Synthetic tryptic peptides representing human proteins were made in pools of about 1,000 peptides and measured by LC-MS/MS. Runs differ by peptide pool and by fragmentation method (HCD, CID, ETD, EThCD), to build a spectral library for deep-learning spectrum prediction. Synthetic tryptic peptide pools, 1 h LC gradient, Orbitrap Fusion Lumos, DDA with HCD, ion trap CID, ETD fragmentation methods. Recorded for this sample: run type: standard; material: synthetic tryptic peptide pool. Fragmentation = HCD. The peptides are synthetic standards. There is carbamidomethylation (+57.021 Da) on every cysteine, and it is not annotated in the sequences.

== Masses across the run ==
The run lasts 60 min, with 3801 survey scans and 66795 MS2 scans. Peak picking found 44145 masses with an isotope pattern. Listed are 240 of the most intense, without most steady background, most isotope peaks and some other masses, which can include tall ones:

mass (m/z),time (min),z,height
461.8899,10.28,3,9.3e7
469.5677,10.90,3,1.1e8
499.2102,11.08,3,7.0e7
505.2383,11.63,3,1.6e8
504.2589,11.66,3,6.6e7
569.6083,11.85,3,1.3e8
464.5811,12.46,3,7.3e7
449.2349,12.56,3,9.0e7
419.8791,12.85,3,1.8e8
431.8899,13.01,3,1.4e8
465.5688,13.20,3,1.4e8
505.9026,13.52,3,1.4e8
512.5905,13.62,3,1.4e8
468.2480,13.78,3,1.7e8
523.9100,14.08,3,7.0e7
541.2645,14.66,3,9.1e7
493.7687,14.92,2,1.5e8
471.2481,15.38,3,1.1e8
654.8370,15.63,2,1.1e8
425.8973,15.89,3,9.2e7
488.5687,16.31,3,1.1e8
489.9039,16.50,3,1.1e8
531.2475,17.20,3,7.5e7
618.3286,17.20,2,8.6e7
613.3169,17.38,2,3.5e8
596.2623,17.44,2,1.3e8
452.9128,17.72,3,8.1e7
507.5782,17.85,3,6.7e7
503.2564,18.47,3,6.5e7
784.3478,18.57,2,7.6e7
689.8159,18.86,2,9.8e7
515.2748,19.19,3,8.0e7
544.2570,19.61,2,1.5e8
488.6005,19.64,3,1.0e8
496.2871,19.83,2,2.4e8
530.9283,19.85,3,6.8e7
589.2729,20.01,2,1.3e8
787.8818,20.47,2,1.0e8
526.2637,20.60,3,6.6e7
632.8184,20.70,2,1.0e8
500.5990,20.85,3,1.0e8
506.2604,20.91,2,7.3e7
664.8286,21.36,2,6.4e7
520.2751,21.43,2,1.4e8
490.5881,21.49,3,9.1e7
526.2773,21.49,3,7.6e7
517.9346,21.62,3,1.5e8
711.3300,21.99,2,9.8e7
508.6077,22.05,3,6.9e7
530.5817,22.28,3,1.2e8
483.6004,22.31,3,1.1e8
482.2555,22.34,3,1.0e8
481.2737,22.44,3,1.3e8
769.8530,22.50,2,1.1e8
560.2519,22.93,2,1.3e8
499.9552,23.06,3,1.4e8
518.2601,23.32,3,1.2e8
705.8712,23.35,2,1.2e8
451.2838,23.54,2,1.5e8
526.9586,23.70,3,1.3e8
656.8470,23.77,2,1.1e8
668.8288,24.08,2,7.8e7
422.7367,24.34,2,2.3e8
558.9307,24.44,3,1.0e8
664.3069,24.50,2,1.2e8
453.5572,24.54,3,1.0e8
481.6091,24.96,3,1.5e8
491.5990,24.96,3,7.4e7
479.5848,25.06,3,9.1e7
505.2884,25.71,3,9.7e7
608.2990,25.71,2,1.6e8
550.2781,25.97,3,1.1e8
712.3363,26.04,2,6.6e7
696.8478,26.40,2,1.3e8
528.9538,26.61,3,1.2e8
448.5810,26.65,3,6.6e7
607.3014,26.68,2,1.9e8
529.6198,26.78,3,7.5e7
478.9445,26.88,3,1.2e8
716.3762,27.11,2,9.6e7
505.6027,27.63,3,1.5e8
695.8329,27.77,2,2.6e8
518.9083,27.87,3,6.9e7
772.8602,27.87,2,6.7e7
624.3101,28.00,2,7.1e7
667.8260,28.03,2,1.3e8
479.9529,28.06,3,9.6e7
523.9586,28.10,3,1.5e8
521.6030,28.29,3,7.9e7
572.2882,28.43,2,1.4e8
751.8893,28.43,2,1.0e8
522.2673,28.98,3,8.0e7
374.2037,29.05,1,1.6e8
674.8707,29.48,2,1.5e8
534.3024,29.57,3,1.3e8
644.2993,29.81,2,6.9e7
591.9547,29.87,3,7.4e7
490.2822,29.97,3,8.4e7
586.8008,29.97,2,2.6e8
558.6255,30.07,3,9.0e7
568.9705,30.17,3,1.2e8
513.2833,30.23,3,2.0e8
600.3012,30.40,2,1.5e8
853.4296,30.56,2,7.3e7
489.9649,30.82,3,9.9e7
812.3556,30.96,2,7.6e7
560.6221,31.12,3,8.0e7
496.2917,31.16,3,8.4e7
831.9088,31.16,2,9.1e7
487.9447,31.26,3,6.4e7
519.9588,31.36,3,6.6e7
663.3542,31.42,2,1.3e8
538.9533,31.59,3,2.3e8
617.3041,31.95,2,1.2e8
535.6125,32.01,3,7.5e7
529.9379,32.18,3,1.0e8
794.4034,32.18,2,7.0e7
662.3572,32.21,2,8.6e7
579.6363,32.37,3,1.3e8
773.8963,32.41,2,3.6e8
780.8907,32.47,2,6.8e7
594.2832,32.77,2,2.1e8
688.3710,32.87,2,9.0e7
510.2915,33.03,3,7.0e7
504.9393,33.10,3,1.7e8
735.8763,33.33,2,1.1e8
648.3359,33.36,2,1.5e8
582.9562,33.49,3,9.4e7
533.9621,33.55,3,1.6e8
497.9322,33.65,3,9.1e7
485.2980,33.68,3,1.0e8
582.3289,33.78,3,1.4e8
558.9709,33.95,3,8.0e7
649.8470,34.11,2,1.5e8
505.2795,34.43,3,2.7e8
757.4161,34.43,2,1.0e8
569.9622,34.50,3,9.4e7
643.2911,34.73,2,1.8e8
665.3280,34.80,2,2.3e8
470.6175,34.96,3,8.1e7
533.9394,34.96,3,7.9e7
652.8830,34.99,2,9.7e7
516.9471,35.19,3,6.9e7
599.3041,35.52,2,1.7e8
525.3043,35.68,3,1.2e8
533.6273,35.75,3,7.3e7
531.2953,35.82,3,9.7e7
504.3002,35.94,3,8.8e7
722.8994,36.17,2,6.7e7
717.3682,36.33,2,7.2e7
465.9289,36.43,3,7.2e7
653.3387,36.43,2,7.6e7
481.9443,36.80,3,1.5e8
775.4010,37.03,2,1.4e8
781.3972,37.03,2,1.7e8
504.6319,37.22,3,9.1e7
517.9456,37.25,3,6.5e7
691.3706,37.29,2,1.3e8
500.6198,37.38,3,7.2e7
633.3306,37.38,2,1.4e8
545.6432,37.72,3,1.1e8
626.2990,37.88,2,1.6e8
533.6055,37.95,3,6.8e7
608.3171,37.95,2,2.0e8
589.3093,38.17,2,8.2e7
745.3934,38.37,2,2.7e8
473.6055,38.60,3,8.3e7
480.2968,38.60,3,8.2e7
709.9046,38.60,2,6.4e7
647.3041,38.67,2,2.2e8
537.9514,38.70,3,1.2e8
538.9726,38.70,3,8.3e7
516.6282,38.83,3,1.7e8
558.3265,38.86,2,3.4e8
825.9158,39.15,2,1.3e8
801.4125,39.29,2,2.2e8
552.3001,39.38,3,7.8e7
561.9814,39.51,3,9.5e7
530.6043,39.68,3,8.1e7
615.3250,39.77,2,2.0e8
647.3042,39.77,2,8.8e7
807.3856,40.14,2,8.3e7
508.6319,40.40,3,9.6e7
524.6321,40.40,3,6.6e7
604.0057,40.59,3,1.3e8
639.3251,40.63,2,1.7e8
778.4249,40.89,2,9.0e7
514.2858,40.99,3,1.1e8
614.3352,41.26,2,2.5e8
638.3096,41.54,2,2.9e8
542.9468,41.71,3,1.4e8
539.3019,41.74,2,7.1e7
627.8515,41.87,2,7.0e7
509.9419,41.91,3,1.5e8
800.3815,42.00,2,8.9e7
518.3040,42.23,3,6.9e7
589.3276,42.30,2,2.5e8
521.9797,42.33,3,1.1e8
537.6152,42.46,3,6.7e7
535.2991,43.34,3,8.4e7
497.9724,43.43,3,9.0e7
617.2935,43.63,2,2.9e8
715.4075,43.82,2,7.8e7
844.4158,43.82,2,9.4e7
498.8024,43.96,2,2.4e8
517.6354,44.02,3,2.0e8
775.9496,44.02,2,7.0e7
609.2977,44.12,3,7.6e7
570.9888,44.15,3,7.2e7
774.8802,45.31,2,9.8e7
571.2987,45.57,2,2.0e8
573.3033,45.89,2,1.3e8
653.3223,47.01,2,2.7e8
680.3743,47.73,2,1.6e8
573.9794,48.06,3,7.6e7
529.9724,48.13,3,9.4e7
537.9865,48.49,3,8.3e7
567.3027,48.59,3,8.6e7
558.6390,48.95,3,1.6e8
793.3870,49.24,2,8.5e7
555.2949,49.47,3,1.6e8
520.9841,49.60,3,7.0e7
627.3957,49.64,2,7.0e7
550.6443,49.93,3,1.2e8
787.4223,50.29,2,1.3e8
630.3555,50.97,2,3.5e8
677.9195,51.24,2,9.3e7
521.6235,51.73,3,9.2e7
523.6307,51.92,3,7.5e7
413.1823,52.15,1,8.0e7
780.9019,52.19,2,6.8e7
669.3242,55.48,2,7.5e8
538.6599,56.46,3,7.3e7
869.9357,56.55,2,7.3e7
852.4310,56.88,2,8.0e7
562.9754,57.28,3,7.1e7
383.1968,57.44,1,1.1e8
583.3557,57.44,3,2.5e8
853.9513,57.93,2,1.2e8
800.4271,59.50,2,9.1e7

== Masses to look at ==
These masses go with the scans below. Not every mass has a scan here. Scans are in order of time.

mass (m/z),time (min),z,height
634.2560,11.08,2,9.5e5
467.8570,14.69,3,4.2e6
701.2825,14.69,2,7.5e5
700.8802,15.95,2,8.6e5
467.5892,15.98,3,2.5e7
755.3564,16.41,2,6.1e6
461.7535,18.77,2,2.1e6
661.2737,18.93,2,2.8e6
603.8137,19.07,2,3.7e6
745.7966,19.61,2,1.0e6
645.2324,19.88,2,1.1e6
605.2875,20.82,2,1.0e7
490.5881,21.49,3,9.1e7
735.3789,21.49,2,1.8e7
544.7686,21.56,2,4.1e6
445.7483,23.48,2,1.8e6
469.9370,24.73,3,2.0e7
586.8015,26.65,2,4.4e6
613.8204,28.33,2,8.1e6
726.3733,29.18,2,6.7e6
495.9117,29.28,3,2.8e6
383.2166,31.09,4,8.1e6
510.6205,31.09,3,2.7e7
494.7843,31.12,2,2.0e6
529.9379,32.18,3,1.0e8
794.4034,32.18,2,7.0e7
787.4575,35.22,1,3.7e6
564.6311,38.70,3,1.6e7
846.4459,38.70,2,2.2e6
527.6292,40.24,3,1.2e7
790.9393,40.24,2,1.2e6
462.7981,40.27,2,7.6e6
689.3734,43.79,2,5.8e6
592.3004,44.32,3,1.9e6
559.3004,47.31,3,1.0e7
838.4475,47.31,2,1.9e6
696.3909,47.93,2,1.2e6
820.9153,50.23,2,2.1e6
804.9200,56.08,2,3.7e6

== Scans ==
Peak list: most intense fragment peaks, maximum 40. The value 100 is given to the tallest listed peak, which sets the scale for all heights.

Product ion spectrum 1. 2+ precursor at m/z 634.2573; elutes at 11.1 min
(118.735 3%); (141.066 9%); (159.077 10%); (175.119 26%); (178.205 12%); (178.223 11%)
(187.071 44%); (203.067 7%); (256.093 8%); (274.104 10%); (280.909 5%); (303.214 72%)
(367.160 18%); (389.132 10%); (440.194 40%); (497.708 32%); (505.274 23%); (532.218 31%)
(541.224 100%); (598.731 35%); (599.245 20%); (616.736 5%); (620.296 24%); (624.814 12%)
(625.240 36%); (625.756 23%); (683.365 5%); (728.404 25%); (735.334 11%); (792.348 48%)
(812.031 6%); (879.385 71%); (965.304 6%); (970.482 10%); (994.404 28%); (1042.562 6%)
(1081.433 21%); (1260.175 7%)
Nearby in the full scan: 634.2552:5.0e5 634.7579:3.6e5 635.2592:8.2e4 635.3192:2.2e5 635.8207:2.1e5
Peptide matches:
1) ADSDSGDDSDKR: 99%
Fragment ions: {"175.119": "y1", "303.214": "y2", "505.274": "y4", "620.296": "y5", "735.334": "y6", "792.348": "y7", "879.385": "y8", "440.194": "y8^2", "994.404": "y9", "497.708": "y9^2", "1081.433": "y10", "541.224": "y10^2", "598.731": "y11^2", "187.071": "b2", "274.104": "b3", "389.132": "b4", "965.304": "b10", "532.218": "y10-H2O^2", "256.093": "b3-H2O", "159.077": "a2", "203.067": "int(DS)"}

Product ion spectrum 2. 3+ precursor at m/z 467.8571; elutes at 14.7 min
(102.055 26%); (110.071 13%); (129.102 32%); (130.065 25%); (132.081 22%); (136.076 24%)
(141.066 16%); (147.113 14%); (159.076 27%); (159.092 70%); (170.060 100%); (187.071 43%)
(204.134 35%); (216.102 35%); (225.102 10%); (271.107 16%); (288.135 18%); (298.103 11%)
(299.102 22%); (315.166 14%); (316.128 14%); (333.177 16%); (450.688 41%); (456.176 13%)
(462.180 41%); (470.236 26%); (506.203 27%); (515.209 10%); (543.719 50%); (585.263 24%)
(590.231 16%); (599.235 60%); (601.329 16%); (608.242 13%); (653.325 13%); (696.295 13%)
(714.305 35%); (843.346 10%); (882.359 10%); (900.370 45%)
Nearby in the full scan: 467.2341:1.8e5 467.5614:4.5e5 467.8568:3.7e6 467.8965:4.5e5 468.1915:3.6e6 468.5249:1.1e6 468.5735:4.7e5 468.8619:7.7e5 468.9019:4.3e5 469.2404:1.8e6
Peptide matches:
1) WEGEGEEDHEGK: 99%
Fragment ions: {"147.113": "y1", "204.134": "y2", "333.177": "y3", "470.236": "y4", "585.263": "y5", "714.305": "y6", "843.346": "y7", "900.370": "y8", "450.688": "y8^2", "515.209": "y9^2", "543.719": "y10^2", "608.242": "y11^2", "316.128": "b2", "129.102": "y1-H2O", "315.166": "y3-H2O", "696.295": "y6-H2O", "882.359": "y8-H2O", "506.203": "y9-H2O^2", "599.235": "y11-H2O^2", "288.135": "a2", "462.180": "prec-NH3^3", "159.076": "int(EG-CO)", "187.071": "int(EG)", "102.055": "immonium E", "110.071": "immonium H", "159.092": "immonium W"}

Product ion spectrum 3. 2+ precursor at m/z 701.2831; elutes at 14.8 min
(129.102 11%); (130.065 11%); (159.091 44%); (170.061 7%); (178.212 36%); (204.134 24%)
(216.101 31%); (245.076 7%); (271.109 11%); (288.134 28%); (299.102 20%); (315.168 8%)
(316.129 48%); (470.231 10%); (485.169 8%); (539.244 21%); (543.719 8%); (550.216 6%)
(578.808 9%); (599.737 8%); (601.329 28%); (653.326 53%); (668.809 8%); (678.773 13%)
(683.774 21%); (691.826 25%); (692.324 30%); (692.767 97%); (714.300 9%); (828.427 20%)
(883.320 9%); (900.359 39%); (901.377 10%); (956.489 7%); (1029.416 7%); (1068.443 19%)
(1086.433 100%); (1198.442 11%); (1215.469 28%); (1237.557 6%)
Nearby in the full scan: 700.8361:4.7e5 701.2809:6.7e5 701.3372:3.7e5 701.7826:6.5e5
Same neutral mass as scan 2, at another charge and at about the same time. Recurring here: scan 2's b2, y2, y4, y6, y8 and y10^2.
Peptide matches:
1) WEGEGEEDHEGK: 99%
Fragment ions: {"204.134": "y2", "470.231": "y4", "714.300": "y6", "900.359": "y8", "1029.416": "y9", "1086.433": "y10", "543.719": "y10^2", "1215.469": "y11", "316.129": "b2", "1198.442": "b10", "599.737": "b10^2", "129.102": "y1-H2O", "315.168": "y3-H2O", "883.320": "y8-NH3", "1068.443": "y10-H2O", "288.134": "a2", "692.767": "prec-NH3^2", "245.076": "int(ED)", "159.091": "immonium W", "901.377": "y8 isotope"}

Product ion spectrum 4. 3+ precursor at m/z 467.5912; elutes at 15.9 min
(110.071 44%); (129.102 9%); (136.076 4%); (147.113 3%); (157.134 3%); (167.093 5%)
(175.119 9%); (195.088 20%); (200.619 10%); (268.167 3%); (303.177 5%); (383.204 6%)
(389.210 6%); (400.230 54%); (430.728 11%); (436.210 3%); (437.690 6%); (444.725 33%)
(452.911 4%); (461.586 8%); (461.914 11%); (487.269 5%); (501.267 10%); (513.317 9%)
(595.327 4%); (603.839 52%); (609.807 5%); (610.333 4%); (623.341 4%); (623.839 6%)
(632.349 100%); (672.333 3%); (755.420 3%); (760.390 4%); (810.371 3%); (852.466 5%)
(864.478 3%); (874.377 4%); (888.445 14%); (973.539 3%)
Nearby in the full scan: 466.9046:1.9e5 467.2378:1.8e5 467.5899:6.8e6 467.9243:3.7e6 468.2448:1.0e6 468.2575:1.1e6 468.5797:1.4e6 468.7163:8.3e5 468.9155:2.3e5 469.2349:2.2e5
Peptide matches:
1) HGPRTPGGQLPGAR: 99%
Fragment ions: {"175.119": "y1", "303.177": "y3", "400.230": "y4", "200.619": "y4^2", "513.317": "y5", "755.420": "y8", "852.466": "y9", "603.839": "y12^2", "632.349": "y13^2", "195.088": "b2", "760.390": "b8", "888.445": "b9", "444.725": "b9^2", "501.267": "b10^2", "383.204": "y4-NH3", "595.327": "y12-NH3^2", "623.341": "y13-H2O^2", "623.839": "y13-NH3^2", "436.210": "b9-NH3^2", "167.093": "a2", "461.586": "prec-H2O^3", "461.914": "prec-NH3^3", "268.167": "int(LPG)", "110.071": "immonium H"}

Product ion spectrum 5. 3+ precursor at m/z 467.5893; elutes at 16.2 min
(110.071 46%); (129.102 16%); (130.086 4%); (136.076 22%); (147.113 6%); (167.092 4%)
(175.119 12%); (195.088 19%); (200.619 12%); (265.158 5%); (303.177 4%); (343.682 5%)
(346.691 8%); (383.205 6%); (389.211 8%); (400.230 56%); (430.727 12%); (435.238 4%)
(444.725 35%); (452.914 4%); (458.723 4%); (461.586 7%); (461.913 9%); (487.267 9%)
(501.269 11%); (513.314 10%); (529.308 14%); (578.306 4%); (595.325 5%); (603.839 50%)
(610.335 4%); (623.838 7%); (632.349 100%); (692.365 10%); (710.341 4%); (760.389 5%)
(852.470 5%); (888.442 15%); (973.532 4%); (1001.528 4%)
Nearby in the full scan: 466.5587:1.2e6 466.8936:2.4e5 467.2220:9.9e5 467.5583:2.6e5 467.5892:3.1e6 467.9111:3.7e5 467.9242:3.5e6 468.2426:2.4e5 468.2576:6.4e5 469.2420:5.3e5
Same precursor as scan 4 and at about the same time. Shared peaks include scan 4's y1, y3, y4, y4^2, y5, y9, y12^2 and y13^2.
Peptide matches:
1) HGPRTPGGQLPGAR: 99%
Fragment ions: {"175.119": "y1", "303.177": "y3", "400.230": "y4", "200.619": "y4^2", "513.314": "y5", "852.470": "y9", "603.839": "y12^2", "632.349": "y13^2", "195.088": "b2", "760.389": "b8", "888.442": "b9", "444.725": "b9^2", "1001.528": "b10", "501.269": "b10^2", "578.306": "b12^2", "383.205": "y4-NH3", "595.325": "y12-NH3^2", "623.838": "y13-NH3^2", "167.092": "a2", "973.532": "a10", "461.586": "prec-H2O^3", "461.913": "prec-NH3^3", "110.071": "immonium H"}

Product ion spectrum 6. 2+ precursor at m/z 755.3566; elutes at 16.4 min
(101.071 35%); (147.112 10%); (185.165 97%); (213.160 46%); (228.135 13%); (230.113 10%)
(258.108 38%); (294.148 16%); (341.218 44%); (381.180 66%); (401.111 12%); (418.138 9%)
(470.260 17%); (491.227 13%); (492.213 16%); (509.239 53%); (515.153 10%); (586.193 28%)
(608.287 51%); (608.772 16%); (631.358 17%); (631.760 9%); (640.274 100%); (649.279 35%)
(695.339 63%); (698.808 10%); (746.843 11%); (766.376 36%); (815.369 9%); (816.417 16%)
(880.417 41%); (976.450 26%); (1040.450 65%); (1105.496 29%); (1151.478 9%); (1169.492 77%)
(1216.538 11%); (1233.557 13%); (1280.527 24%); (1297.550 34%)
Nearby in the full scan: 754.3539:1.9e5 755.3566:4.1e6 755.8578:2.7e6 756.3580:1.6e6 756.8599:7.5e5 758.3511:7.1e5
Peptide matches:
1) LVQECNASVQSM[Oxidation]K: 99%
Fragment ions: {"147.112": "y1", "294.148": "y2", "381.180": "y3", "509.239": "y4", "695.339": "y6", "766.376": "y7", "880.417": "y8", "1040.450": "y9", "1169.492": "y10", "1297.550": "y11", "649.279": "y11^2", "698.808": "y12^2", "213.160": "b2", "341.218": "b3", "470.260": "b4", "815.369": "b7", "491.227": "y4-H2O", "492.213": "y4-NH3", "816.417": "y8-CH4SO", "976.450": "y9-CH4SO", "1105.496": "y10-CH4SO", "1151.478": "y10-H2O", "1233.557": "y11-CH4SO", "1280.527": "y11-NH3", "640.274": "y11-H2O^2", "185.165": "a2", "746.843": "prec-NH3^2", "228.135": "int(VQ)", "230.113": "int(QE-CO)", "258.108": "int(QE)", "418.138": "int(QEC)", "101.071": "immonium Q"}

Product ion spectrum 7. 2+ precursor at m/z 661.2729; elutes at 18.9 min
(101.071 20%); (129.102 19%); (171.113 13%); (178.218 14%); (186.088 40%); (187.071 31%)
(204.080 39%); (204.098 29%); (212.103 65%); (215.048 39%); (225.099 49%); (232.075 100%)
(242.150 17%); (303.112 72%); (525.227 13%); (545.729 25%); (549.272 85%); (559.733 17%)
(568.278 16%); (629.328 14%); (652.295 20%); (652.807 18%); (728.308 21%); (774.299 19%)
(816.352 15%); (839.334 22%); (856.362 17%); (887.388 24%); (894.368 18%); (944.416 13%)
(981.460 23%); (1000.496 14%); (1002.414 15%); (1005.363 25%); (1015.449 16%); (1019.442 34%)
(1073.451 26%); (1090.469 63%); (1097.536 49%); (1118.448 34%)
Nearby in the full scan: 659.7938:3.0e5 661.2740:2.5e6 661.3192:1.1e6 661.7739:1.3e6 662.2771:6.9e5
Peptide matches:
1) ACAYQCHNLQG: 99%
Fragment ions: {"204.098": "y2", "568.278": "y5", "728.308": "y6", "856.362": "y7", "1019.442": "y8", "1090.469": "y9", "545.729": "y9^2", "232.075": "b2", "303.112": "b3", "1005.363": "b8", "1118.448": "b9", "559.733": "b9^2", "186.088": "y2-H2O", "187.071": "y2-NH3", "839.334": "y7-NH3", "1002.414": "y8-NH3", "1073.451": "y9-NH3", "204.080": "a2", "242.150": "int(LQ)", "525.227": "int(CHNL)", "101.071": "immonium Q"}

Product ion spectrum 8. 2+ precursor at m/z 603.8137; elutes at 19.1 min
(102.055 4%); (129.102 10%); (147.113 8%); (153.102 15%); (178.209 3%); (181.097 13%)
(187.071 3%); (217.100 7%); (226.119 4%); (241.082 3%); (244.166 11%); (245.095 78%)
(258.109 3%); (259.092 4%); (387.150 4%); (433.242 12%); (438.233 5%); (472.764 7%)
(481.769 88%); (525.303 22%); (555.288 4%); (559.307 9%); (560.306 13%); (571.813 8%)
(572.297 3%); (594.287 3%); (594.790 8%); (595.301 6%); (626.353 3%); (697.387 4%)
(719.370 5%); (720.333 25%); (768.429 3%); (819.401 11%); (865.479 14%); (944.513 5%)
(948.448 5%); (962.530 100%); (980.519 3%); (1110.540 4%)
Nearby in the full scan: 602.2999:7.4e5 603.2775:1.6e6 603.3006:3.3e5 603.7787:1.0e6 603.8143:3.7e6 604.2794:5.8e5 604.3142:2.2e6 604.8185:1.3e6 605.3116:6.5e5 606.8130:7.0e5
Peptide matches:
1) PM[Oxidation]PPAATPPSPK: 99%
Fragment ions: {"147.113": "y1", "244.166": "y2", "525.303": "y5", "626.353": "y6", "697.387": "y7", "768.429": "y8", "865.479": "y9", "433.242": "y9^2", "962.530": "y10", "481.769": "y10^2", "555.288": "y11^2", "245.095": "b2", "129.102": "y1-H2O", "944.513": "y10-H2O", "472.764": "y10-H2O^2", "181.097": "b2-CH4SO", "217.100": "a2", "571.813": "prec-CH4SO^2", "595.301": "prec-NH3^2", "438.233": "int(PPAAT)"}

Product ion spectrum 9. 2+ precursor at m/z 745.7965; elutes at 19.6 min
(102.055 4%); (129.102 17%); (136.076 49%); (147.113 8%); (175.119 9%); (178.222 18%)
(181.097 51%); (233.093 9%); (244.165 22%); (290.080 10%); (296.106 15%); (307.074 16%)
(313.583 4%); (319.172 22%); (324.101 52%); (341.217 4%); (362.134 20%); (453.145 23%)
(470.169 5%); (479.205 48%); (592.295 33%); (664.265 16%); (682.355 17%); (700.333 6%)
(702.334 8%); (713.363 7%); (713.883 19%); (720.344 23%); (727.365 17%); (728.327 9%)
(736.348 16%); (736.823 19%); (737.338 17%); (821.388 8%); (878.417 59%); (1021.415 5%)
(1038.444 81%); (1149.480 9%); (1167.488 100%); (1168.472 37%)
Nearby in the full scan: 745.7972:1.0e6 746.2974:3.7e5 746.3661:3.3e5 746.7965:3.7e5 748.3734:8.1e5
Peptide matches:
1) YCECGTQLCGSR: 99%
Fragment ions: {"175.119": "y1", "319.172": "y3", "479.205": "y4", "592.295": "y5", "720.344": "y6", "821.388": "y7", "878.417": "y8", "1038.444": "y9", "1167.488": "y10", "664.265": "y11^2", "324.101": "b2", "453.145": "b3", "702.334": "y6-H2O", "1021.415": "y9-NH3", "1149.480": "y10-H2O", "296.106": "a2", "290.080": "int(CE)", "102.055": "immonium E", "136.076": "immonium Y", "1168.472": "y10 isotope"}

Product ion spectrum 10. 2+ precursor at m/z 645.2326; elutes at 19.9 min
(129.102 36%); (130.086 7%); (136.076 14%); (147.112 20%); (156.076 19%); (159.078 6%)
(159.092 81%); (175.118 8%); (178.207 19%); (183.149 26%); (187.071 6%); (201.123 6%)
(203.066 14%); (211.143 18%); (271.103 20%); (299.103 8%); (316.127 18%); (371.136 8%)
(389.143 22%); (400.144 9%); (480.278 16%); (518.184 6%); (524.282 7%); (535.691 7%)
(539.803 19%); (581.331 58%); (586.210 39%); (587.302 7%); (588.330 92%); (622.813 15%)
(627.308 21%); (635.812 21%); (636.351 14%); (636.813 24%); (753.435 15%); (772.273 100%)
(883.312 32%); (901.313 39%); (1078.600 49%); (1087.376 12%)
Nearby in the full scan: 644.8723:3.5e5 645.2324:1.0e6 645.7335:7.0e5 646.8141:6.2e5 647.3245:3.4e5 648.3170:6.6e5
Peptide matches:
1) SDWEGEGEEDH: 99%
Fragment ions: {"156.076": "y1", "271.103": "y2", "400.144": "y3", "586.210": "y5", "772.273": "y7", "901.313": "y8", "1087.376": "y9", "203.066": "b2", "389.143": "b3", "518.184": "b4", "883.312": "y8-H2O", "371.136": "b3-H2O", "159.078": "int(EG-CO)", "187.071": "int(EG)", "316.127": "int(WE)", "159.092": "immonium W"}

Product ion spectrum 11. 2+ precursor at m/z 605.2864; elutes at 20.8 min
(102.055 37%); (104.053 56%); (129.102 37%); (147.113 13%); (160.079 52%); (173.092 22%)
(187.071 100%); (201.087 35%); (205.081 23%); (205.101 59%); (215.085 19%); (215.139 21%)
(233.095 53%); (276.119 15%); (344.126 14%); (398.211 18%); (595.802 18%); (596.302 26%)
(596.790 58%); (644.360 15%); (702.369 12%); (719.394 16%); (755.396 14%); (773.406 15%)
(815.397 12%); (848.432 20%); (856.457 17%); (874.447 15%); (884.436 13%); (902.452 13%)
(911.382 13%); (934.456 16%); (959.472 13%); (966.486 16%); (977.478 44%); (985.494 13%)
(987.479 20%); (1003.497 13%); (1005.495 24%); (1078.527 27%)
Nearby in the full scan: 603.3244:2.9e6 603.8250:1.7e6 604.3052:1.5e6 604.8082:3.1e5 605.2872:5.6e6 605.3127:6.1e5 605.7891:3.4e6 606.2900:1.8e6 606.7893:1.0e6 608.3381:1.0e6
Peptide matches:
1) MTEEKTLTAEG: 99%
Fragment ions: {"205.081": "y2", "276.119": "y3", "719.394": "y7", "848.432": "y8", "977.478": "y9", "1078.527": "y10", "233.095": "b2", "934.456": "b8", "1005.495": "b9", "187.071": "y2-H2O", "702.369": "y7-NH3", "959.472": "y9-H2O", "215.085": "b2-H2O", "344.126": "b3-H2O", "815.397": "b7-H2O", "987.479": "b9-H2O", "205.101": "a2", "173.092": "int(TA)", "201.087": "int(AE)", "215.139": "int(TL)", "102.055": "immonium E", "104.053": "immonium M"}

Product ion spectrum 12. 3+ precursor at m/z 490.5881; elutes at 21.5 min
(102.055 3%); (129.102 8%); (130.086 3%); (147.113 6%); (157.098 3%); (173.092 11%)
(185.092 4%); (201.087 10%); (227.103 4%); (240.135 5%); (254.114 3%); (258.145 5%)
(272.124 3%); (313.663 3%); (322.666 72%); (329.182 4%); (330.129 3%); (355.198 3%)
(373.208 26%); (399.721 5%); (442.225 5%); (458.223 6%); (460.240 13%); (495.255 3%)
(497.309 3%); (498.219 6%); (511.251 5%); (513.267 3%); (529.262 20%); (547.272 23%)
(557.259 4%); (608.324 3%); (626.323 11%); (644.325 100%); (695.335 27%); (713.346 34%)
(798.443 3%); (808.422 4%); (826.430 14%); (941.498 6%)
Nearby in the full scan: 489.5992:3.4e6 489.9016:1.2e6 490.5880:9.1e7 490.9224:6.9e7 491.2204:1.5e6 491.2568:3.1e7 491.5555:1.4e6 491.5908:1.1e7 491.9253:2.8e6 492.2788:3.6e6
Peptide matches:
1) AEEKAPSLPSSPEK: 99%
Fragment ions: {"147.113": "y1", "373.208": "y3", "460.240": "y4", "547.272": "y5", "644.325": "y6", "322.666": "y6^2", "941.498": "y9", "201.087": "b2", "330.129": "b3", "458.223": "b4", "529.262": "b5", "313.663": "b6^2", "713.346": "b7", "826.430": "b8", "129.102": "y1-H2O", "130.086": "y1-NH3", "258.145": "y2-H2O", "355.198": "y3-H2O", "442.225": "y4-H2O", "511.251": "b5-H2O", "695.335": "b7-H2O", "808.422": "b8-H2O", "173.092": "a2", "798.443": "a8", "157.098": "int(PS-CO)", "185.092": "int(PS)", "227.103": "int(PE)", "254.114": "int(PSS-H2O)", "272.124": "int(PSS)", "329.182": "int(EKA)", "498.219": "int(PSSPE)", "102.055": "immonium E"}

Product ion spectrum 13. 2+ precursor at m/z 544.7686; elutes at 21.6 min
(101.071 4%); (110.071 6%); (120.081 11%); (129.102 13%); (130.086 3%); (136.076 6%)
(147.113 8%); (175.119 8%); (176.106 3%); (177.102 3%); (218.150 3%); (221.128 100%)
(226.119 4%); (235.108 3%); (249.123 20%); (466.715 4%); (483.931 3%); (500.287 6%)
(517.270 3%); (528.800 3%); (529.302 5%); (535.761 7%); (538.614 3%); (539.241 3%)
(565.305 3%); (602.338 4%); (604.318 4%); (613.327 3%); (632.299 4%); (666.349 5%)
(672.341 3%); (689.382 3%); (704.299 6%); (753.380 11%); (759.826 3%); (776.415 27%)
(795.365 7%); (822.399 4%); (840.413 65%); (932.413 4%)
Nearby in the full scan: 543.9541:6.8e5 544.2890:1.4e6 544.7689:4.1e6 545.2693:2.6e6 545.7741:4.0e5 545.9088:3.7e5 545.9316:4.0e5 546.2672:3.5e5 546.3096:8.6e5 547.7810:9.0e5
Peptide matches:
1) TFSSTM[Oxidation]SLAK: 99%
Fragment ions: {"147.113": "y1", "218.150": "y2", "565.305": "y5", "666.349": "y6", "753.380": "y7", "840.413": "y8", "249.123": "b2", "129.102": "y1-H2O", "130.086": "y1-NH3", "689.382": "y7-CH4SO", "776.415": "y8-CH4SO", "822.399": "y8-H2O", "221.128": "a2", "535.761": "prec-H2O^2", "235.108": "int(FS)", "120.081": "immonium F"}

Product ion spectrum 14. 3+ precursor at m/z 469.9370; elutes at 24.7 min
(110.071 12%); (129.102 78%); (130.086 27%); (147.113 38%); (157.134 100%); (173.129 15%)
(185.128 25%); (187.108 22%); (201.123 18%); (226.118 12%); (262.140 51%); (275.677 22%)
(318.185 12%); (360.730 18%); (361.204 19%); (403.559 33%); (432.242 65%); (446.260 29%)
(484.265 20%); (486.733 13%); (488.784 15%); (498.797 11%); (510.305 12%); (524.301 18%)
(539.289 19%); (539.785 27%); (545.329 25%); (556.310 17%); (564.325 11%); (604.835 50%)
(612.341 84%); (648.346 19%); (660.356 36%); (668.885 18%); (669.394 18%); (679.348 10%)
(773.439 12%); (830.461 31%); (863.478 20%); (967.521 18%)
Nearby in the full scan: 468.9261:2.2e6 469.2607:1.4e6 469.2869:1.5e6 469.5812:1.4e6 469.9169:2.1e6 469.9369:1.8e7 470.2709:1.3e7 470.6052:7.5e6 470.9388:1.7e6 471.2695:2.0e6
Peptide matches:
1) ALKQHGLDLAVDK: 99%
Fragment ions: {"147.113": "y1", "262.140": "y2", "361.204": "y3", "432.242": "y4", "545.329": "y5", "660.356": "y6", "773.439": "y7", "830.461": "y8", "967.521": "y9", "484.265": "y9^2", "612.341": "y11^2", "668.885": "y12^2", "446.260": "y12^3", "185.128": "b2", "318.185": "b6^2", "863.478": "b8", "488.784": "b9^2", "524.301": "b10^2", "129.102": "y1-H2O", "130.086": "y1-NH3", "539.289": "y10-H2O^2", "539.785": "y10-NH3^2", "157.134": "a2", "110.071": "immonium H", "669.394": "y12^2 isotope"}

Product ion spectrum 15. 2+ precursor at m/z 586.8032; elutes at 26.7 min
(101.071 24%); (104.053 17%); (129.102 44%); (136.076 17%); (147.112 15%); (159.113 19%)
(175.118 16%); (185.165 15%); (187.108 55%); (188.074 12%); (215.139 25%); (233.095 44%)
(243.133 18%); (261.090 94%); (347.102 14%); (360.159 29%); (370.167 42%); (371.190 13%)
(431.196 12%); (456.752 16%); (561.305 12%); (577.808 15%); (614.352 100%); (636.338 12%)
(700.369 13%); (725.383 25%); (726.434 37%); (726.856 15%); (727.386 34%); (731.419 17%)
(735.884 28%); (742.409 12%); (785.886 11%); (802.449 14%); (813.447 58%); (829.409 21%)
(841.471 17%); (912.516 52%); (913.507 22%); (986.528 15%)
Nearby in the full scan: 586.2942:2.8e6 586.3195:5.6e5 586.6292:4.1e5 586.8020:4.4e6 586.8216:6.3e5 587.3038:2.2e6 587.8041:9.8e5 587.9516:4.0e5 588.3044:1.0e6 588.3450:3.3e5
Peptide matches:
1) MEVAQPALEGK: 99%
Fragment ions: {"147.112": "y1", "614.352": "y6", "742.409": "y7", "813.447": "y8", "912.516": "y9", "261.090": "b2", "360.159": "b3", "431.196": "b4", "129.102": "y1-H2O", "187.108": "y2-NH3", "725.383": "y7-NH3", "233.095": "a2", "215.139": "int(LE-CO)", "243.133": "int(LE)", "371.190": "int(ALEG)", "101.071": "immonium Q", "104.053": "immonium M", "913.507": "y9 isotope"}

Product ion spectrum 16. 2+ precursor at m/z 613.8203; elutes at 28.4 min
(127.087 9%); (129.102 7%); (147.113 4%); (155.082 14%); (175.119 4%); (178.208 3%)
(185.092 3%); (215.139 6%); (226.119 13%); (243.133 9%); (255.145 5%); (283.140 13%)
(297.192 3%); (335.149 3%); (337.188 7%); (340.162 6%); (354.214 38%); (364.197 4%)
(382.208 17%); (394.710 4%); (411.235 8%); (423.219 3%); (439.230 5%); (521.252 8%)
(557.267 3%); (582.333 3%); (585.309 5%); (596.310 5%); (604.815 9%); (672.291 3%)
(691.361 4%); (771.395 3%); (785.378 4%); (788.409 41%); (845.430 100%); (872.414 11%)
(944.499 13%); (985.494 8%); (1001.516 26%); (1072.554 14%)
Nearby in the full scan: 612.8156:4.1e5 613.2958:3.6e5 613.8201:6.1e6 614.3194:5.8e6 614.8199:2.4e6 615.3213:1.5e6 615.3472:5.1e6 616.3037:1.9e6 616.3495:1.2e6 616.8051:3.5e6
Peptide matches:
1) GPAGVGPGLSVCR: 99%
Fragment ions: {"175.119": "y1", "335.149": "y2", "521.252": "y4", "691.361": "y6", "788.409": "y7", "394.710": "y7^2", "845.430": "y8", "423.219": "y8^2", "944.499": "y9", "1001.516": "y10", "1072.554": "y11", "585.309": "y12^2", "155.082": "b2", "226.119": "b3", "283.140": "b4", "382.208": "b5", "439.230": "b6", "364.197": "b5-H2O", "127.087": "a2", "255.145": "a4", "354.214": "a5", "411.235": "a6", "604.815": "prec-H2O^2"}

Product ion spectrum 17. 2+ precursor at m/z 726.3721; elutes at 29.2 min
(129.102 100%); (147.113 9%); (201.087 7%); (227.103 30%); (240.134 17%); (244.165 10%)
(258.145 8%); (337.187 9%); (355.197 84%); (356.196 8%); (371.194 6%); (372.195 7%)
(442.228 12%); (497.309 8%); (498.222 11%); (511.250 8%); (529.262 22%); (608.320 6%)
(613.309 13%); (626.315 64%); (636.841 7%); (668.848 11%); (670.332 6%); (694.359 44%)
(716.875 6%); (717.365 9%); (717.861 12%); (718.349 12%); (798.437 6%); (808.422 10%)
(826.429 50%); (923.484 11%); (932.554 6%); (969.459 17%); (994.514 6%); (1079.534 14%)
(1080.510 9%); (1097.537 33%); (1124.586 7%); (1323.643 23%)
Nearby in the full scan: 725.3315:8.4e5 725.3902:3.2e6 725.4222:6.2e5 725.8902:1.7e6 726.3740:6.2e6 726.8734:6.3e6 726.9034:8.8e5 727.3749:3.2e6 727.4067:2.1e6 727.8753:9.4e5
Relative to scan 12, the neutral mass is about 18.01 Da lighter. Shared peaks include that scan's b2, b5, b8 and y1. Moved by the same mass: that scan's y3 to 355.197, y4 to 442.228.
Peptide matches:
1) AEEKAPSLPSSPE[Dehydrated]K: 90%
Fragment ions: {"147.113": "y1", "258.145": "y2", "355.197": "y3", "442.228": "y4", "994.514": "y10", "201.087": "b2", "529.262": "b5", "626.315": "b6", "826.429": "b8", "923.484": "b9", "1097.537": "b11", "129.102": "y1-H2O", "240.134": "y2-H2O", "337.187": "y3-H2O", "511.250": "b5-H2O", "808.422": "b8-H2O", "1079.534": "b11-H2O", "1080.510": "b11-NH3", "798.437": "a8", "717.365": "prec-H2O^2", "717.861": "prec-NH3^2", "356.196": "y3 isotope"}

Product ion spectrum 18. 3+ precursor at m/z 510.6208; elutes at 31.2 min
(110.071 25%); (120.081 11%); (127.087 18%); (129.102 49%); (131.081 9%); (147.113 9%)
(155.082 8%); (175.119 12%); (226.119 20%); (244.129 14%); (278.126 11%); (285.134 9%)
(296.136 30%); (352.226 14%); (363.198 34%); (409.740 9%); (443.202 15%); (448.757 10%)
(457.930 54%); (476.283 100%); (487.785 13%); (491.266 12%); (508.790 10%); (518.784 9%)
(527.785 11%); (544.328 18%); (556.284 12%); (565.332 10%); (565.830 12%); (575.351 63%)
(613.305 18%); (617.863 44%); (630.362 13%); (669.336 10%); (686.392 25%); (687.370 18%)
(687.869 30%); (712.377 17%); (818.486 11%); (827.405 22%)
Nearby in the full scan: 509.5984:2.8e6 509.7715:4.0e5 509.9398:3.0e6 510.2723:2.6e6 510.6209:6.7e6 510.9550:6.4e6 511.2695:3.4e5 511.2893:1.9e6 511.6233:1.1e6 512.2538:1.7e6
Peptide matches:
1) SAHFLGVDKVITSR: 99%
Fragment ions: {"175.119": "y1", "363.198": "y3", "476.283": "y4", "575.351": "y5", "352.226": "y6^2", "409.740": "y7^2", "487.785": "y9^2", "544.328": "y10^2", "617.863": "y11^2", "686.392": "y12^2", "457.930": "y12^3", "296.136": "b3", "443.202": "b4", "556.284": "b5", "613.305": "b6", "712.377": "b7", "827.405": "b8", "527.785": "b10^2", "278.126": "b3-H2O", "518.784": "b10-H2O^2", "131.081": "a2", "244.129": "int(DK)", "285.134": "int(HF)", "110.071": "immonium H", "120.081": "immonium F"}

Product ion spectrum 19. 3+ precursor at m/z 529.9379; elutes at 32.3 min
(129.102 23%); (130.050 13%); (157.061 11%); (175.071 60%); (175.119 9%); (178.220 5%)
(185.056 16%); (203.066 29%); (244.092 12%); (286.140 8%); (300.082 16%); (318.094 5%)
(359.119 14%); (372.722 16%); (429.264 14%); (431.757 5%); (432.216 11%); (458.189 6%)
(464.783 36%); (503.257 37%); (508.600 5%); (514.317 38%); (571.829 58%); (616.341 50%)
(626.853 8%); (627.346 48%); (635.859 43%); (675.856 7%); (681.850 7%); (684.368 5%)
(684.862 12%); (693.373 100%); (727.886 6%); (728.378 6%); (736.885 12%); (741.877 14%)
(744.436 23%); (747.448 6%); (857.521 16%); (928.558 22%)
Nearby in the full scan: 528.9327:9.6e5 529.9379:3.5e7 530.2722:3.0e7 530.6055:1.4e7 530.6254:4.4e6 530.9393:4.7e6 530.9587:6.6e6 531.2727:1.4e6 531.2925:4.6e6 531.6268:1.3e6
Peptide matches:
1) DSDQDVALKLAQER: 99%
Fragment ions: {"175.119": "y1", "432.216": "y3", "503.257": "y4", "616.341": "y5", "744.436": "y6", "372.722": "y6^2", "857.521": "y7", "429.264": "y7^2", "928.558": "y8", "464.783": "y8^2", "514.317": "y9^2", "571.829": "y10^2", "635.859": "y11^2", "693.373": "y12^2", "736.885": "y13^2", "203.066": "b2", "318.094": "b3", "626.853": "y11-H2O^2", "627.346": "y11-NH3^2", "684.368": "y12-H2O^2", "684.862": "y12-NH3^2", "727.886": "y13-H2O^2", "728.378": "y13-NH3^2", "185.056": "b2-H2O", "300.082": "b3-H2O", "175.071": "a2", "244.092": "int(DQ)", "286.140": "int(DVA)", "359.119": "int(DQD)", "458.189": "int(DQDV)"}

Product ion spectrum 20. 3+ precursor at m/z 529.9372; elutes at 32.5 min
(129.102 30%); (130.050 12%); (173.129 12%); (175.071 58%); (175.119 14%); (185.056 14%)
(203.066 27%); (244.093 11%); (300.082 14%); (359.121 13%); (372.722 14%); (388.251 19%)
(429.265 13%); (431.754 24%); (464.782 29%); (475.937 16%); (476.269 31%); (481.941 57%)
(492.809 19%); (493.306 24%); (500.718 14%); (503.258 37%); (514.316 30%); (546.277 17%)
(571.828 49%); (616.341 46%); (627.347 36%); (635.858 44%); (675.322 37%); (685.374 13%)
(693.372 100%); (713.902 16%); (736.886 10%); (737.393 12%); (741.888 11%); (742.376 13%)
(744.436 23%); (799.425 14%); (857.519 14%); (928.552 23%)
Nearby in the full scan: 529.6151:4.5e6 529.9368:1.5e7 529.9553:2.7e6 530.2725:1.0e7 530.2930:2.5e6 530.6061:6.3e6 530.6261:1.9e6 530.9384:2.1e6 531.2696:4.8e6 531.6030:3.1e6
The same precursor as scan 19 and at about the same time. Shared peaks include scan 19's y7^2, y8, y8^2, y9^2, y10^2, y11^2, y12^2 and y13^2.
Peptide matches:
1) DSDQDVALKLAQER: 99%
Fragment ions: {"175.119": "y1", "503.258": "y4", "616.341": "y5", "744.436": "y6", "372.722": "y6^2", "857.519": "y7", "429.265": "y7^2", "928.552": "y8", "464.782": "y8^2", "514.316": "y9^2", "571.828": "y10^2", "635.858": "y11^2", "693.372": "y12^2", "736.886": "y13^2", "203.066": "b2", "627.347": "y11-NH3^2", "185.056": "b2-H2O", "300.082": "b3-H2O", "175.071": "a2", "244.093": "int(DQ)", "359.121": "int(DQD)", "737.393": "y13^2 isotope"}

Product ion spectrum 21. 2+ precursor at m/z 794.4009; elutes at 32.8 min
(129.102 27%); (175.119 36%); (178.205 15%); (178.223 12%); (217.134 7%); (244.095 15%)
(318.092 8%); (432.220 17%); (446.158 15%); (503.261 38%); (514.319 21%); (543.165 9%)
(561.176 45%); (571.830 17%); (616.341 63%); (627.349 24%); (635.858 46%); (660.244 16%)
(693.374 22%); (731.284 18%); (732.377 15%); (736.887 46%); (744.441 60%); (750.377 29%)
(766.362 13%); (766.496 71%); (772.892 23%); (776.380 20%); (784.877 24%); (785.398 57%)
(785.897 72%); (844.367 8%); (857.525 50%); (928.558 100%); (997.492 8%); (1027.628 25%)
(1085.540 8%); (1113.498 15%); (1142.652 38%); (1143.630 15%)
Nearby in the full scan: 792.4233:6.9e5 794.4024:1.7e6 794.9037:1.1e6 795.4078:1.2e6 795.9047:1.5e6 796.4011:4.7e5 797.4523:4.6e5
The same neutral mass as scan 20, at another charge and at about the same time. The peaks in common include scan 20's y6, y7, y8, y9^2, y10^2, y11^2, y12^2 and y13^2.
Peptide matches:
1) DSDQDVALKLAQER: 99%
Fragment ions: {"175.119": "y1", "432.220": "y3", "503.261": "y4", "616.341": "y5", "744.441": "y6", "857.525": "y7", "928.558": "y8", "1027.628": "y9", "514.319": "y9^2", "1142.652": "y10", "571.830": "y10^2", "635.858": "y11^2", "693.374": "y12^2", "736.887": "y13^2", "318.092": "b3", "446.158": "b4", "561.176": "b5", "660.244": "b6", "731.284": "b7", "844.367": "b8", "1085.540": "b10", "627.349": "y11-NH3^2", "543.165": "b5-H2O", "785.398": "prec-H2O^2", "785.897": "prec-NH3^2", "244.095": "int(DQ)"}

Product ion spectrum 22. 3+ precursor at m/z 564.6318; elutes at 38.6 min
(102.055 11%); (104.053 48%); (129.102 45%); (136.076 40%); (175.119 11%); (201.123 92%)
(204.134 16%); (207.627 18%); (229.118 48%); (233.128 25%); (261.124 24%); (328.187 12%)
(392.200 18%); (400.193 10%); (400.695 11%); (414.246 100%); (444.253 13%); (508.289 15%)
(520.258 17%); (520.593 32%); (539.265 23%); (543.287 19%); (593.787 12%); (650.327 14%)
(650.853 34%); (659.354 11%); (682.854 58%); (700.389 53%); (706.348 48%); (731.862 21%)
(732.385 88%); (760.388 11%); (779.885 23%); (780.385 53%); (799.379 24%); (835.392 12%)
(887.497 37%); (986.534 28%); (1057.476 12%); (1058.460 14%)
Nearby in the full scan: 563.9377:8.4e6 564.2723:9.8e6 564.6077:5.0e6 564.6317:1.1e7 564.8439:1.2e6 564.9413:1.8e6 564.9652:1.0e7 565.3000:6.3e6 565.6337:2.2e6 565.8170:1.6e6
Peptide matches:
1) DLVLRM[Oxidation]LEYEPAAR: 99%
Fragment ions: {"175.119": "y1", "414.246": "y4", "207.627": "y4^2", "543.287": "y5", "706.348": "y6", "835.392": "y7", "682.854": "y11^2", "732.385": "y12^2", "229.118": "b2", "328.187": "b3", "986.534": "b8", "650.853": "y11-CH4SO^2", "700.389": "y12-CH4SO^2", "201.123": "a2", "233.128": "int(M[Oxidation]L-CO)", "261.124": "int(M[Oxidation]L)", "102.055": "immonium E", "104.053": "immonium M", "136.076": "immonium Y"}

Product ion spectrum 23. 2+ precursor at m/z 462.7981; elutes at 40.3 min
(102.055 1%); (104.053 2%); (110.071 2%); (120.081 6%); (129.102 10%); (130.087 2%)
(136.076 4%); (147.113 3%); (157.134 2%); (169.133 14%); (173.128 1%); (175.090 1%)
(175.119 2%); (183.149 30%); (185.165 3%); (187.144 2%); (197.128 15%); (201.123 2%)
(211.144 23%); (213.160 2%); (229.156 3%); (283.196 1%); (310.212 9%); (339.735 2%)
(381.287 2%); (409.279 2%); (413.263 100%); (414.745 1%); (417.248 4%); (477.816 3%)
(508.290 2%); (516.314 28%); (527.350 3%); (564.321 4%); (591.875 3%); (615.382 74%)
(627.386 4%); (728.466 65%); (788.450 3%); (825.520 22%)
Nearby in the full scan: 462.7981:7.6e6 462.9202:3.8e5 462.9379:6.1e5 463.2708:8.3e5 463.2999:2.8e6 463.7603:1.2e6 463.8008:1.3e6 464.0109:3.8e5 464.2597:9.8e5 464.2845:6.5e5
Peptide matches:
1) VPLVVRLE: 99%
Fragment ions: {"417.248": "y3", "516.314": "y4", "615.382": "y5", "728.466": "y6", "825.520": "y7", "413.263": "y7^2", "197.128": "b2", "310.212": "b3", "409.279": "b4", "169.133": "a2", "381.287": "a4", "183.149": "int(PL-CO)", "185.165": "int(LV-CO)", "211.144": "int(PL)", "213.160": "int(LV)", "102.055": "immonium E"}

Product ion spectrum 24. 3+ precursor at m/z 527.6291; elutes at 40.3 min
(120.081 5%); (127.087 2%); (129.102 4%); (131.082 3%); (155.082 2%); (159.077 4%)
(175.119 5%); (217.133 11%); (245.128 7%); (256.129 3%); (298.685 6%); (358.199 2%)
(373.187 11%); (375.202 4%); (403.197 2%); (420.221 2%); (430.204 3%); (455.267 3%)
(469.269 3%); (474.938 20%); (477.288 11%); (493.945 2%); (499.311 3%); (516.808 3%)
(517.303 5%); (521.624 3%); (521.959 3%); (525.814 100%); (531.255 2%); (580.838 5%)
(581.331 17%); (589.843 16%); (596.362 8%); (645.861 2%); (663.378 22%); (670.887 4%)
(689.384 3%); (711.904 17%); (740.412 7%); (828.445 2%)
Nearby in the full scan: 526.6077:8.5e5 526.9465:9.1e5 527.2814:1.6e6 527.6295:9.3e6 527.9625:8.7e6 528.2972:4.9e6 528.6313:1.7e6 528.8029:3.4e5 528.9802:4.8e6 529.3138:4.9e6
Peptide matches:
1) TGPFQPPFLPPARR: 99%
Fragment ions: {"175.119": "y1", "499.311": "y4", "596.362": "y5", "298.685": "y5^2", "477.288": "y8^2", "525.814": "y9^2", "589.843": "y10^2", "663.378": "y11^2", "711.904": "y12^2", "474.938": "y12^3", "740.412": "y13^2", "493.945": "y13^3", "159.077": "b2", "256.129": "b3", "403.197": "b4", "531.255": "b5", "517.303": "y9-NH3^2", "581.331": "y10-NH3^2", "131.082": "a2", "375.202": "a4", "521.624": "prec-H2O^3", "127.087": "int(GP-CO)", "155.082": "int(GP)", "217.133": "int(PF-CO)", "245.128": "int(PF)", "373.187": "int(PFQ)", "430.204": "int(GPFQ)", "455.267": "int(PPFL)", "120.081": "immonium F", "521.959": "prec-H2O^3 isotope"}

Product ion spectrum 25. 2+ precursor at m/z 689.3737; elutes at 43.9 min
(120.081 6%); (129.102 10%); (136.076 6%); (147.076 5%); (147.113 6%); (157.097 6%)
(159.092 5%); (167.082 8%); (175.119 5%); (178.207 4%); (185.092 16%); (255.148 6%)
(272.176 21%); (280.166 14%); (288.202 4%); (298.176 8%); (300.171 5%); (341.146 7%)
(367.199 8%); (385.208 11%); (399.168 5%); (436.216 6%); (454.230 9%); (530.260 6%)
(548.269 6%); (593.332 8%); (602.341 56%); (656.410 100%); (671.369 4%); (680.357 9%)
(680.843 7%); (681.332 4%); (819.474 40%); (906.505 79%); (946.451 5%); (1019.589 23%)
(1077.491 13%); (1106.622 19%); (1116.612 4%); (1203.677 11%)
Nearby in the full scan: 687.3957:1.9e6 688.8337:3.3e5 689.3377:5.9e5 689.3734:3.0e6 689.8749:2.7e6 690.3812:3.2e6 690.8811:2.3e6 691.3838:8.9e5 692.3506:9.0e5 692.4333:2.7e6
Peptide matches:
1) SSPSLSYPSALRL: 99%
Fragment ions: {"288.202": "y2", "656.410": "y6", "819.474": "y7", "906.505": "y8", "1019.589": "y9", "1106.622": "y10", "1203.677": "y11", "602.341": "y11^2", "593.332": "y11-H2O^2", "341.146": "b4-H2O", "454.230": "b5-H2O", "147.076": "a2", "157.097": "int(SP-CO)", "167.082": "int(SP-H2O)", "185.092": "int(SP)", "280.166": "int(PSL-H2O)", "298.176": "int(PSL)", "385.208": "int(SPSL)", "548.269": "int(PSLSY)", "136.076": "immonium Y"}

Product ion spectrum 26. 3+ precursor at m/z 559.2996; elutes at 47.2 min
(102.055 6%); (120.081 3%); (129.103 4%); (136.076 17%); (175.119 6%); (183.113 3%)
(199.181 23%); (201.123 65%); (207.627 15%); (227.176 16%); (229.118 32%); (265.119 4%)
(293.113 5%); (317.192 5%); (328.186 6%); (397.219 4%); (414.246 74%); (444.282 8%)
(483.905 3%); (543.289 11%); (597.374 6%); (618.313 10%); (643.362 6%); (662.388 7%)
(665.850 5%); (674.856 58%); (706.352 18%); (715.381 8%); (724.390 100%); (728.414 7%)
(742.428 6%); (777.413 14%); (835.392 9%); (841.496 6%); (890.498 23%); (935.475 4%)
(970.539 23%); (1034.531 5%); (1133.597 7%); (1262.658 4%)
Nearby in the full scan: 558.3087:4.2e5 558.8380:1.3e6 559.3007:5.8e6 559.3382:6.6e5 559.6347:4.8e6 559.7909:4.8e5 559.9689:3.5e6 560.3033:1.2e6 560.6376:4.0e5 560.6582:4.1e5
Compared with scan 22, this peptide measures about 16.00 Da lighter. Shared peaks include that scan's b2, b3, y1, y4, y4^2, y5, y6 and y7. Shifted by that mass, divided by the ion's charge: scan 22's b8 to 970.539, y11^2 to 674.856, y12^2 to 724.390.
Peptide matches:
1) DLVLRMLEYEPAAR: 99%
Fragment ions: {"175.119": "y1", "317.192": "y3", "414.246": "y4", "207.627": "y4^2", "543.289": "y5", "706.352": "y6", "835.392": "y7", "618.313": "y10^2", "674.856": "y11^2", "724.390": "y12^2", "229.118": "b2", "328.186": "b3", "597.374": "b5", "728.414": "b6", "841.496": "b7", "970.539": "b8", "1133.597": "b9", "397.219": "y4-NH3", "665.850": "y11-H2O^2", "715.381": "y12-H2O^2", "201.123": "a2", "265.119": "int(EY-CO)", "293.113": "int(EY)", "102.055": "immonium E", "136.076": "immonium Y"}

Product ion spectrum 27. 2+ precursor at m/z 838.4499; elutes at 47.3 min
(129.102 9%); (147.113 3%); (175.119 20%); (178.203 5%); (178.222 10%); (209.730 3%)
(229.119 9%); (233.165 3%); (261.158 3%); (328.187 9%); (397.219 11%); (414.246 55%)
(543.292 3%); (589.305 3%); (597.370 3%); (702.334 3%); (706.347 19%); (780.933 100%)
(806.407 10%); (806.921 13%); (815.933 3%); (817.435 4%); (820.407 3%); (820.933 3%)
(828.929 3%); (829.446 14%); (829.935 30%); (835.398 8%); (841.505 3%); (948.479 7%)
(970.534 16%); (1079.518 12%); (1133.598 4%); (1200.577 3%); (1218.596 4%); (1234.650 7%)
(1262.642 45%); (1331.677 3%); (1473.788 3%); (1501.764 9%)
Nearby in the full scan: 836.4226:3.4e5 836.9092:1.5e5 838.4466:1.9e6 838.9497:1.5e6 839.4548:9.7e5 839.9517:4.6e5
Same neutral mass as scan 26, at another charge and at about the same time. Shared peaks include that scan's b7, b8, b9, y1, y4, y5, y6 and y7.
Peptide matches:
1) DLVLRMLEYEPAAR: 99%
Fragment ions: {"175.119": "y1", "414.246": "y4", "543.292": "y5", "706.347": "y6", "835.398": "y7", "948.479": "y8", "1079.518": "y9", "780.933": "y13^2", "229.119": "b2", "328.187": "b3", "597.370": "b5", "841.505": "b7", "970.534": "b8", "1133.598": "b9", "1262.642": "b10", "1501.764": "b13", "397.219": "y4-NH3", "1218.596": "y10-NH3", "1331.677": "y11-NH3", "1234.650": "a10", "1473.788": "a13", "829.446": "prec-H2O^2", "829.935": "prec-NH3^2"}

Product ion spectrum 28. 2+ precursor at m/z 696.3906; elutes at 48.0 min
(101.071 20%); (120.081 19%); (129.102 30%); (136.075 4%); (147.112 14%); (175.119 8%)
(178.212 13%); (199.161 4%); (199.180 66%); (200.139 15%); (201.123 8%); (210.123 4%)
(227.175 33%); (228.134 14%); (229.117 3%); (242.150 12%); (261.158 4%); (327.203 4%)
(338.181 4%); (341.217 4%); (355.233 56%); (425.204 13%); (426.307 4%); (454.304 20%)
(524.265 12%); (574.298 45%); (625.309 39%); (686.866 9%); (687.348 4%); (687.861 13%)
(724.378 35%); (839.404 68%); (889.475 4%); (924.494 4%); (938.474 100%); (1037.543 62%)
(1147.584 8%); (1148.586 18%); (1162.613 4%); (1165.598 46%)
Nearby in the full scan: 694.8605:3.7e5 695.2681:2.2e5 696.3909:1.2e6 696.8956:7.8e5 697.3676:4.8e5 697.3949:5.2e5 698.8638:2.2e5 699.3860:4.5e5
Peptide matches:
1) LIQVVDVTWRY: 99%
Fragment ions: {"338.181": "y2", "524.265": "y3", "625.309": "y4", "724.378": "y5", "839.404": "y6", "938.474": "y7", "1037.543": "y8", "1165.598": "y9", "227.175": "b2", "355.233": "b3", "454.304": "b4", "1147.584": "y9-H2O", "574.298": "y9-H2O^2", "199.180": "a2", "426.307": "a4", "200.139": "int(QV-CO)", "201.123": "int(VT)", "228.134": "int(QV)", "242.150": "int(IQ)", "327.203": "int(QVV)", "341.217": "int(IQV)", "101.071": "immonium Q", "136.075": "immonium Y"}

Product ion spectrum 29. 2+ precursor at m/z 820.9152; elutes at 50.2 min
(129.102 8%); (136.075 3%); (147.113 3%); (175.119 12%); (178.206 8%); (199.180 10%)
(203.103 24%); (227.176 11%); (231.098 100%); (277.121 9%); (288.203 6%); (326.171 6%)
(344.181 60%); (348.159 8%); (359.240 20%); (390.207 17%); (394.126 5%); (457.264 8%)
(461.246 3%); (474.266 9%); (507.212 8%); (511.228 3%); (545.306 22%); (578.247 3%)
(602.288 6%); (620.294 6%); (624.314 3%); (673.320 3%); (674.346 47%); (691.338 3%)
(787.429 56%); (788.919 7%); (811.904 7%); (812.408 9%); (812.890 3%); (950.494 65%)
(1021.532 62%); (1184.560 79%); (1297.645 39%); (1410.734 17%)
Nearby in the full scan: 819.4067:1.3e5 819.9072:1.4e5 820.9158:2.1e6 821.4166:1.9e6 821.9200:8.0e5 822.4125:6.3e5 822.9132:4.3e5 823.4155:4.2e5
Peptide matches:
1) TELLM[Dioxidation]AYLEADALR: 90%
Fragment ions: {"175.119": "y1", "288.203": "y2", "359.240": "y3", "474.266": "y4", "545.306": "y5", "674.346": "y6", "787.429": "y7", "950.494": "y8", "1021.532": "y9", "1184.560": "y10", "1297.645": "y11", "1410.734": "y12", "231.098": "b2", "344.181": "b3", "457.264": "b4", "620.294": "b5", "691.338": "b6", "326.171": "b3-H2O", "602.288": "b5-H2O", "673.320": "b6-H2O", "203.103": "a2", "811.904": "prec-H2O^2", "812.408": "prec-NH3^2", "199.180": "int(LL-CO)", "227.176": "int(LL)", "277.121": "int(LM[Dioxidation])", "348.159": "int(LM[Dioxidation]A)", "390.207": "int(LLM[Dioxidation])", "461.246": "int(LLM[Dioxidation]A)", "511.228": "int(LM[Dioxidation]AY)", "136.075": "immonium Y"}

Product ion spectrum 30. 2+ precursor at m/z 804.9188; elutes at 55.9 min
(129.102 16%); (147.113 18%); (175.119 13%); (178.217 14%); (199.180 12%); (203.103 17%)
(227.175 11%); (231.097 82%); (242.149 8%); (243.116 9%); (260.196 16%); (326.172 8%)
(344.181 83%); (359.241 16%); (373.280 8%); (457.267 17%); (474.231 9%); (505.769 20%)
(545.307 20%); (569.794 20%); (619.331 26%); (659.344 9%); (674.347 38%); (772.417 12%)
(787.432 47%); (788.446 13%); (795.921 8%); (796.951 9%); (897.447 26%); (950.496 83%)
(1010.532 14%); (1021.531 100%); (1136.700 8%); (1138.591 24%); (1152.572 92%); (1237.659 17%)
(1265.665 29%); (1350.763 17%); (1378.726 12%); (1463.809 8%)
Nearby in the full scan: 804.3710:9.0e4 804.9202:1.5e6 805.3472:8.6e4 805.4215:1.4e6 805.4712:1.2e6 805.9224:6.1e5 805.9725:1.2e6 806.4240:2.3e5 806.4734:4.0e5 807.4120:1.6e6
Relative to scan 29, the neutral mass is about 31.99 Da lighter. Shared peaks include scan 29's b4, y1, y3, y5, y6, y7, y8 and y9. Moved by the same mass: scan 29's b6 to 659.344, y10 to 1152.572, y11 to 1265.665.
Peptide matches:
1) TELLMAYLEADALR: 99%
Fragment ions: {"175.119": "y1", "359.241": "y3", "545.307": "y5", "674.347": "y6", "787.432": "y7", "950.496": "y8", "1021.531": "y9", "1152.572": "y10", "1265.665": "y11", "231.097": "b2", "344.181": "b3", "457.267": "b4", "659.344": "b6", "326.172": "b3-H2O", "203.103": "a2", "795.921": "prec-H2O^2", "199.180": "int(LL-CO)", "227.175": "int(LL)", "788.446": "y7 isotope"}

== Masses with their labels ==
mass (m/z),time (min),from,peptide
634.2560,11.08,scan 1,ADSDSGDDSDKR
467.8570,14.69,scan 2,WEGEGEEDHEGK
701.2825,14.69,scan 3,WEGEGEEDHEGK
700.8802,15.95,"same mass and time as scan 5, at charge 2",HGPRTPGGQLPGAR
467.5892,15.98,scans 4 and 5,HGPRTPGGQLPGAR
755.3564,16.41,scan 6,LVQECNASVQSM[Oxidation]K
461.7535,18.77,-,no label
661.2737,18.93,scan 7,ACAYQCHNLQG
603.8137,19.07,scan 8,PM[Oxidation]PPAATPPSPK
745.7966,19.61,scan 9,YCECGTQLCGSR
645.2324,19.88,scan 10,SDWEGEGEEDH
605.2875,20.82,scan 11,MTEEKTLTAEG
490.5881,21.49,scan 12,AEEKAPSLPSSPEK
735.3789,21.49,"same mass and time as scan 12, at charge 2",AEEKAPSLPSSPEK
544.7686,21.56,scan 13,TFSSTM[Oxidation]SLAK
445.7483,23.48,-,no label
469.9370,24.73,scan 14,ALKQHGLDLAVDK
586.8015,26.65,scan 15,MEVAQPALEGK
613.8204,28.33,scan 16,GPAGVGPGLSVCR
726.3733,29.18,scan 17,AEEKAPSLPSSPE[Dehydrated]K
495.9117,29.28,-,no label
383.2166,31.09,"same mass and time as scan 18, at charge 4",SAHFLGVDKVITSR
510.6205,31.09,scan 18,SAHFLGVDKVITSR
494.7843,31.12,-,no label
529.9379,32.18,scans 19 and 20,DSDQDVALKLAQER
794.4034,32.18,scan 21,DSDQDVALKLAQER
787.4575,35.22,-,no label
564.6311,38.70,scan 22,DLVLRM[Oxidation]LEYEPAAR
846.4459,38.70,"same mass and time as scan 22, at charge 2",DLVLRM[Oxidation]LEYEPAAR
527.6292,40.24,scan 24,TGPFQPPFLPPARR
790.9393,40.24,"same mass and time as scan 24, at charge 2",TGPFQPPFLPPARR
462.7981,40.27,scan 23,VPLVVRLE
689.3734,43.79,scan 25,SSPSLSYPSALRL
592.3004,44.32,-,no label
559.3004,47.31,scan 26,DLVLRMLEYEPAAR
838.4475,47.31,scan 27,DLVLRMLEYEPAAR
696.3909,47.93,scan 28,LIQVVDVTWRY
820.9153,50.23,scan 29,TELLM[Dioxidation]AYLEADALR
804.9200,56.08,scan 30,TELLMAYLEADALR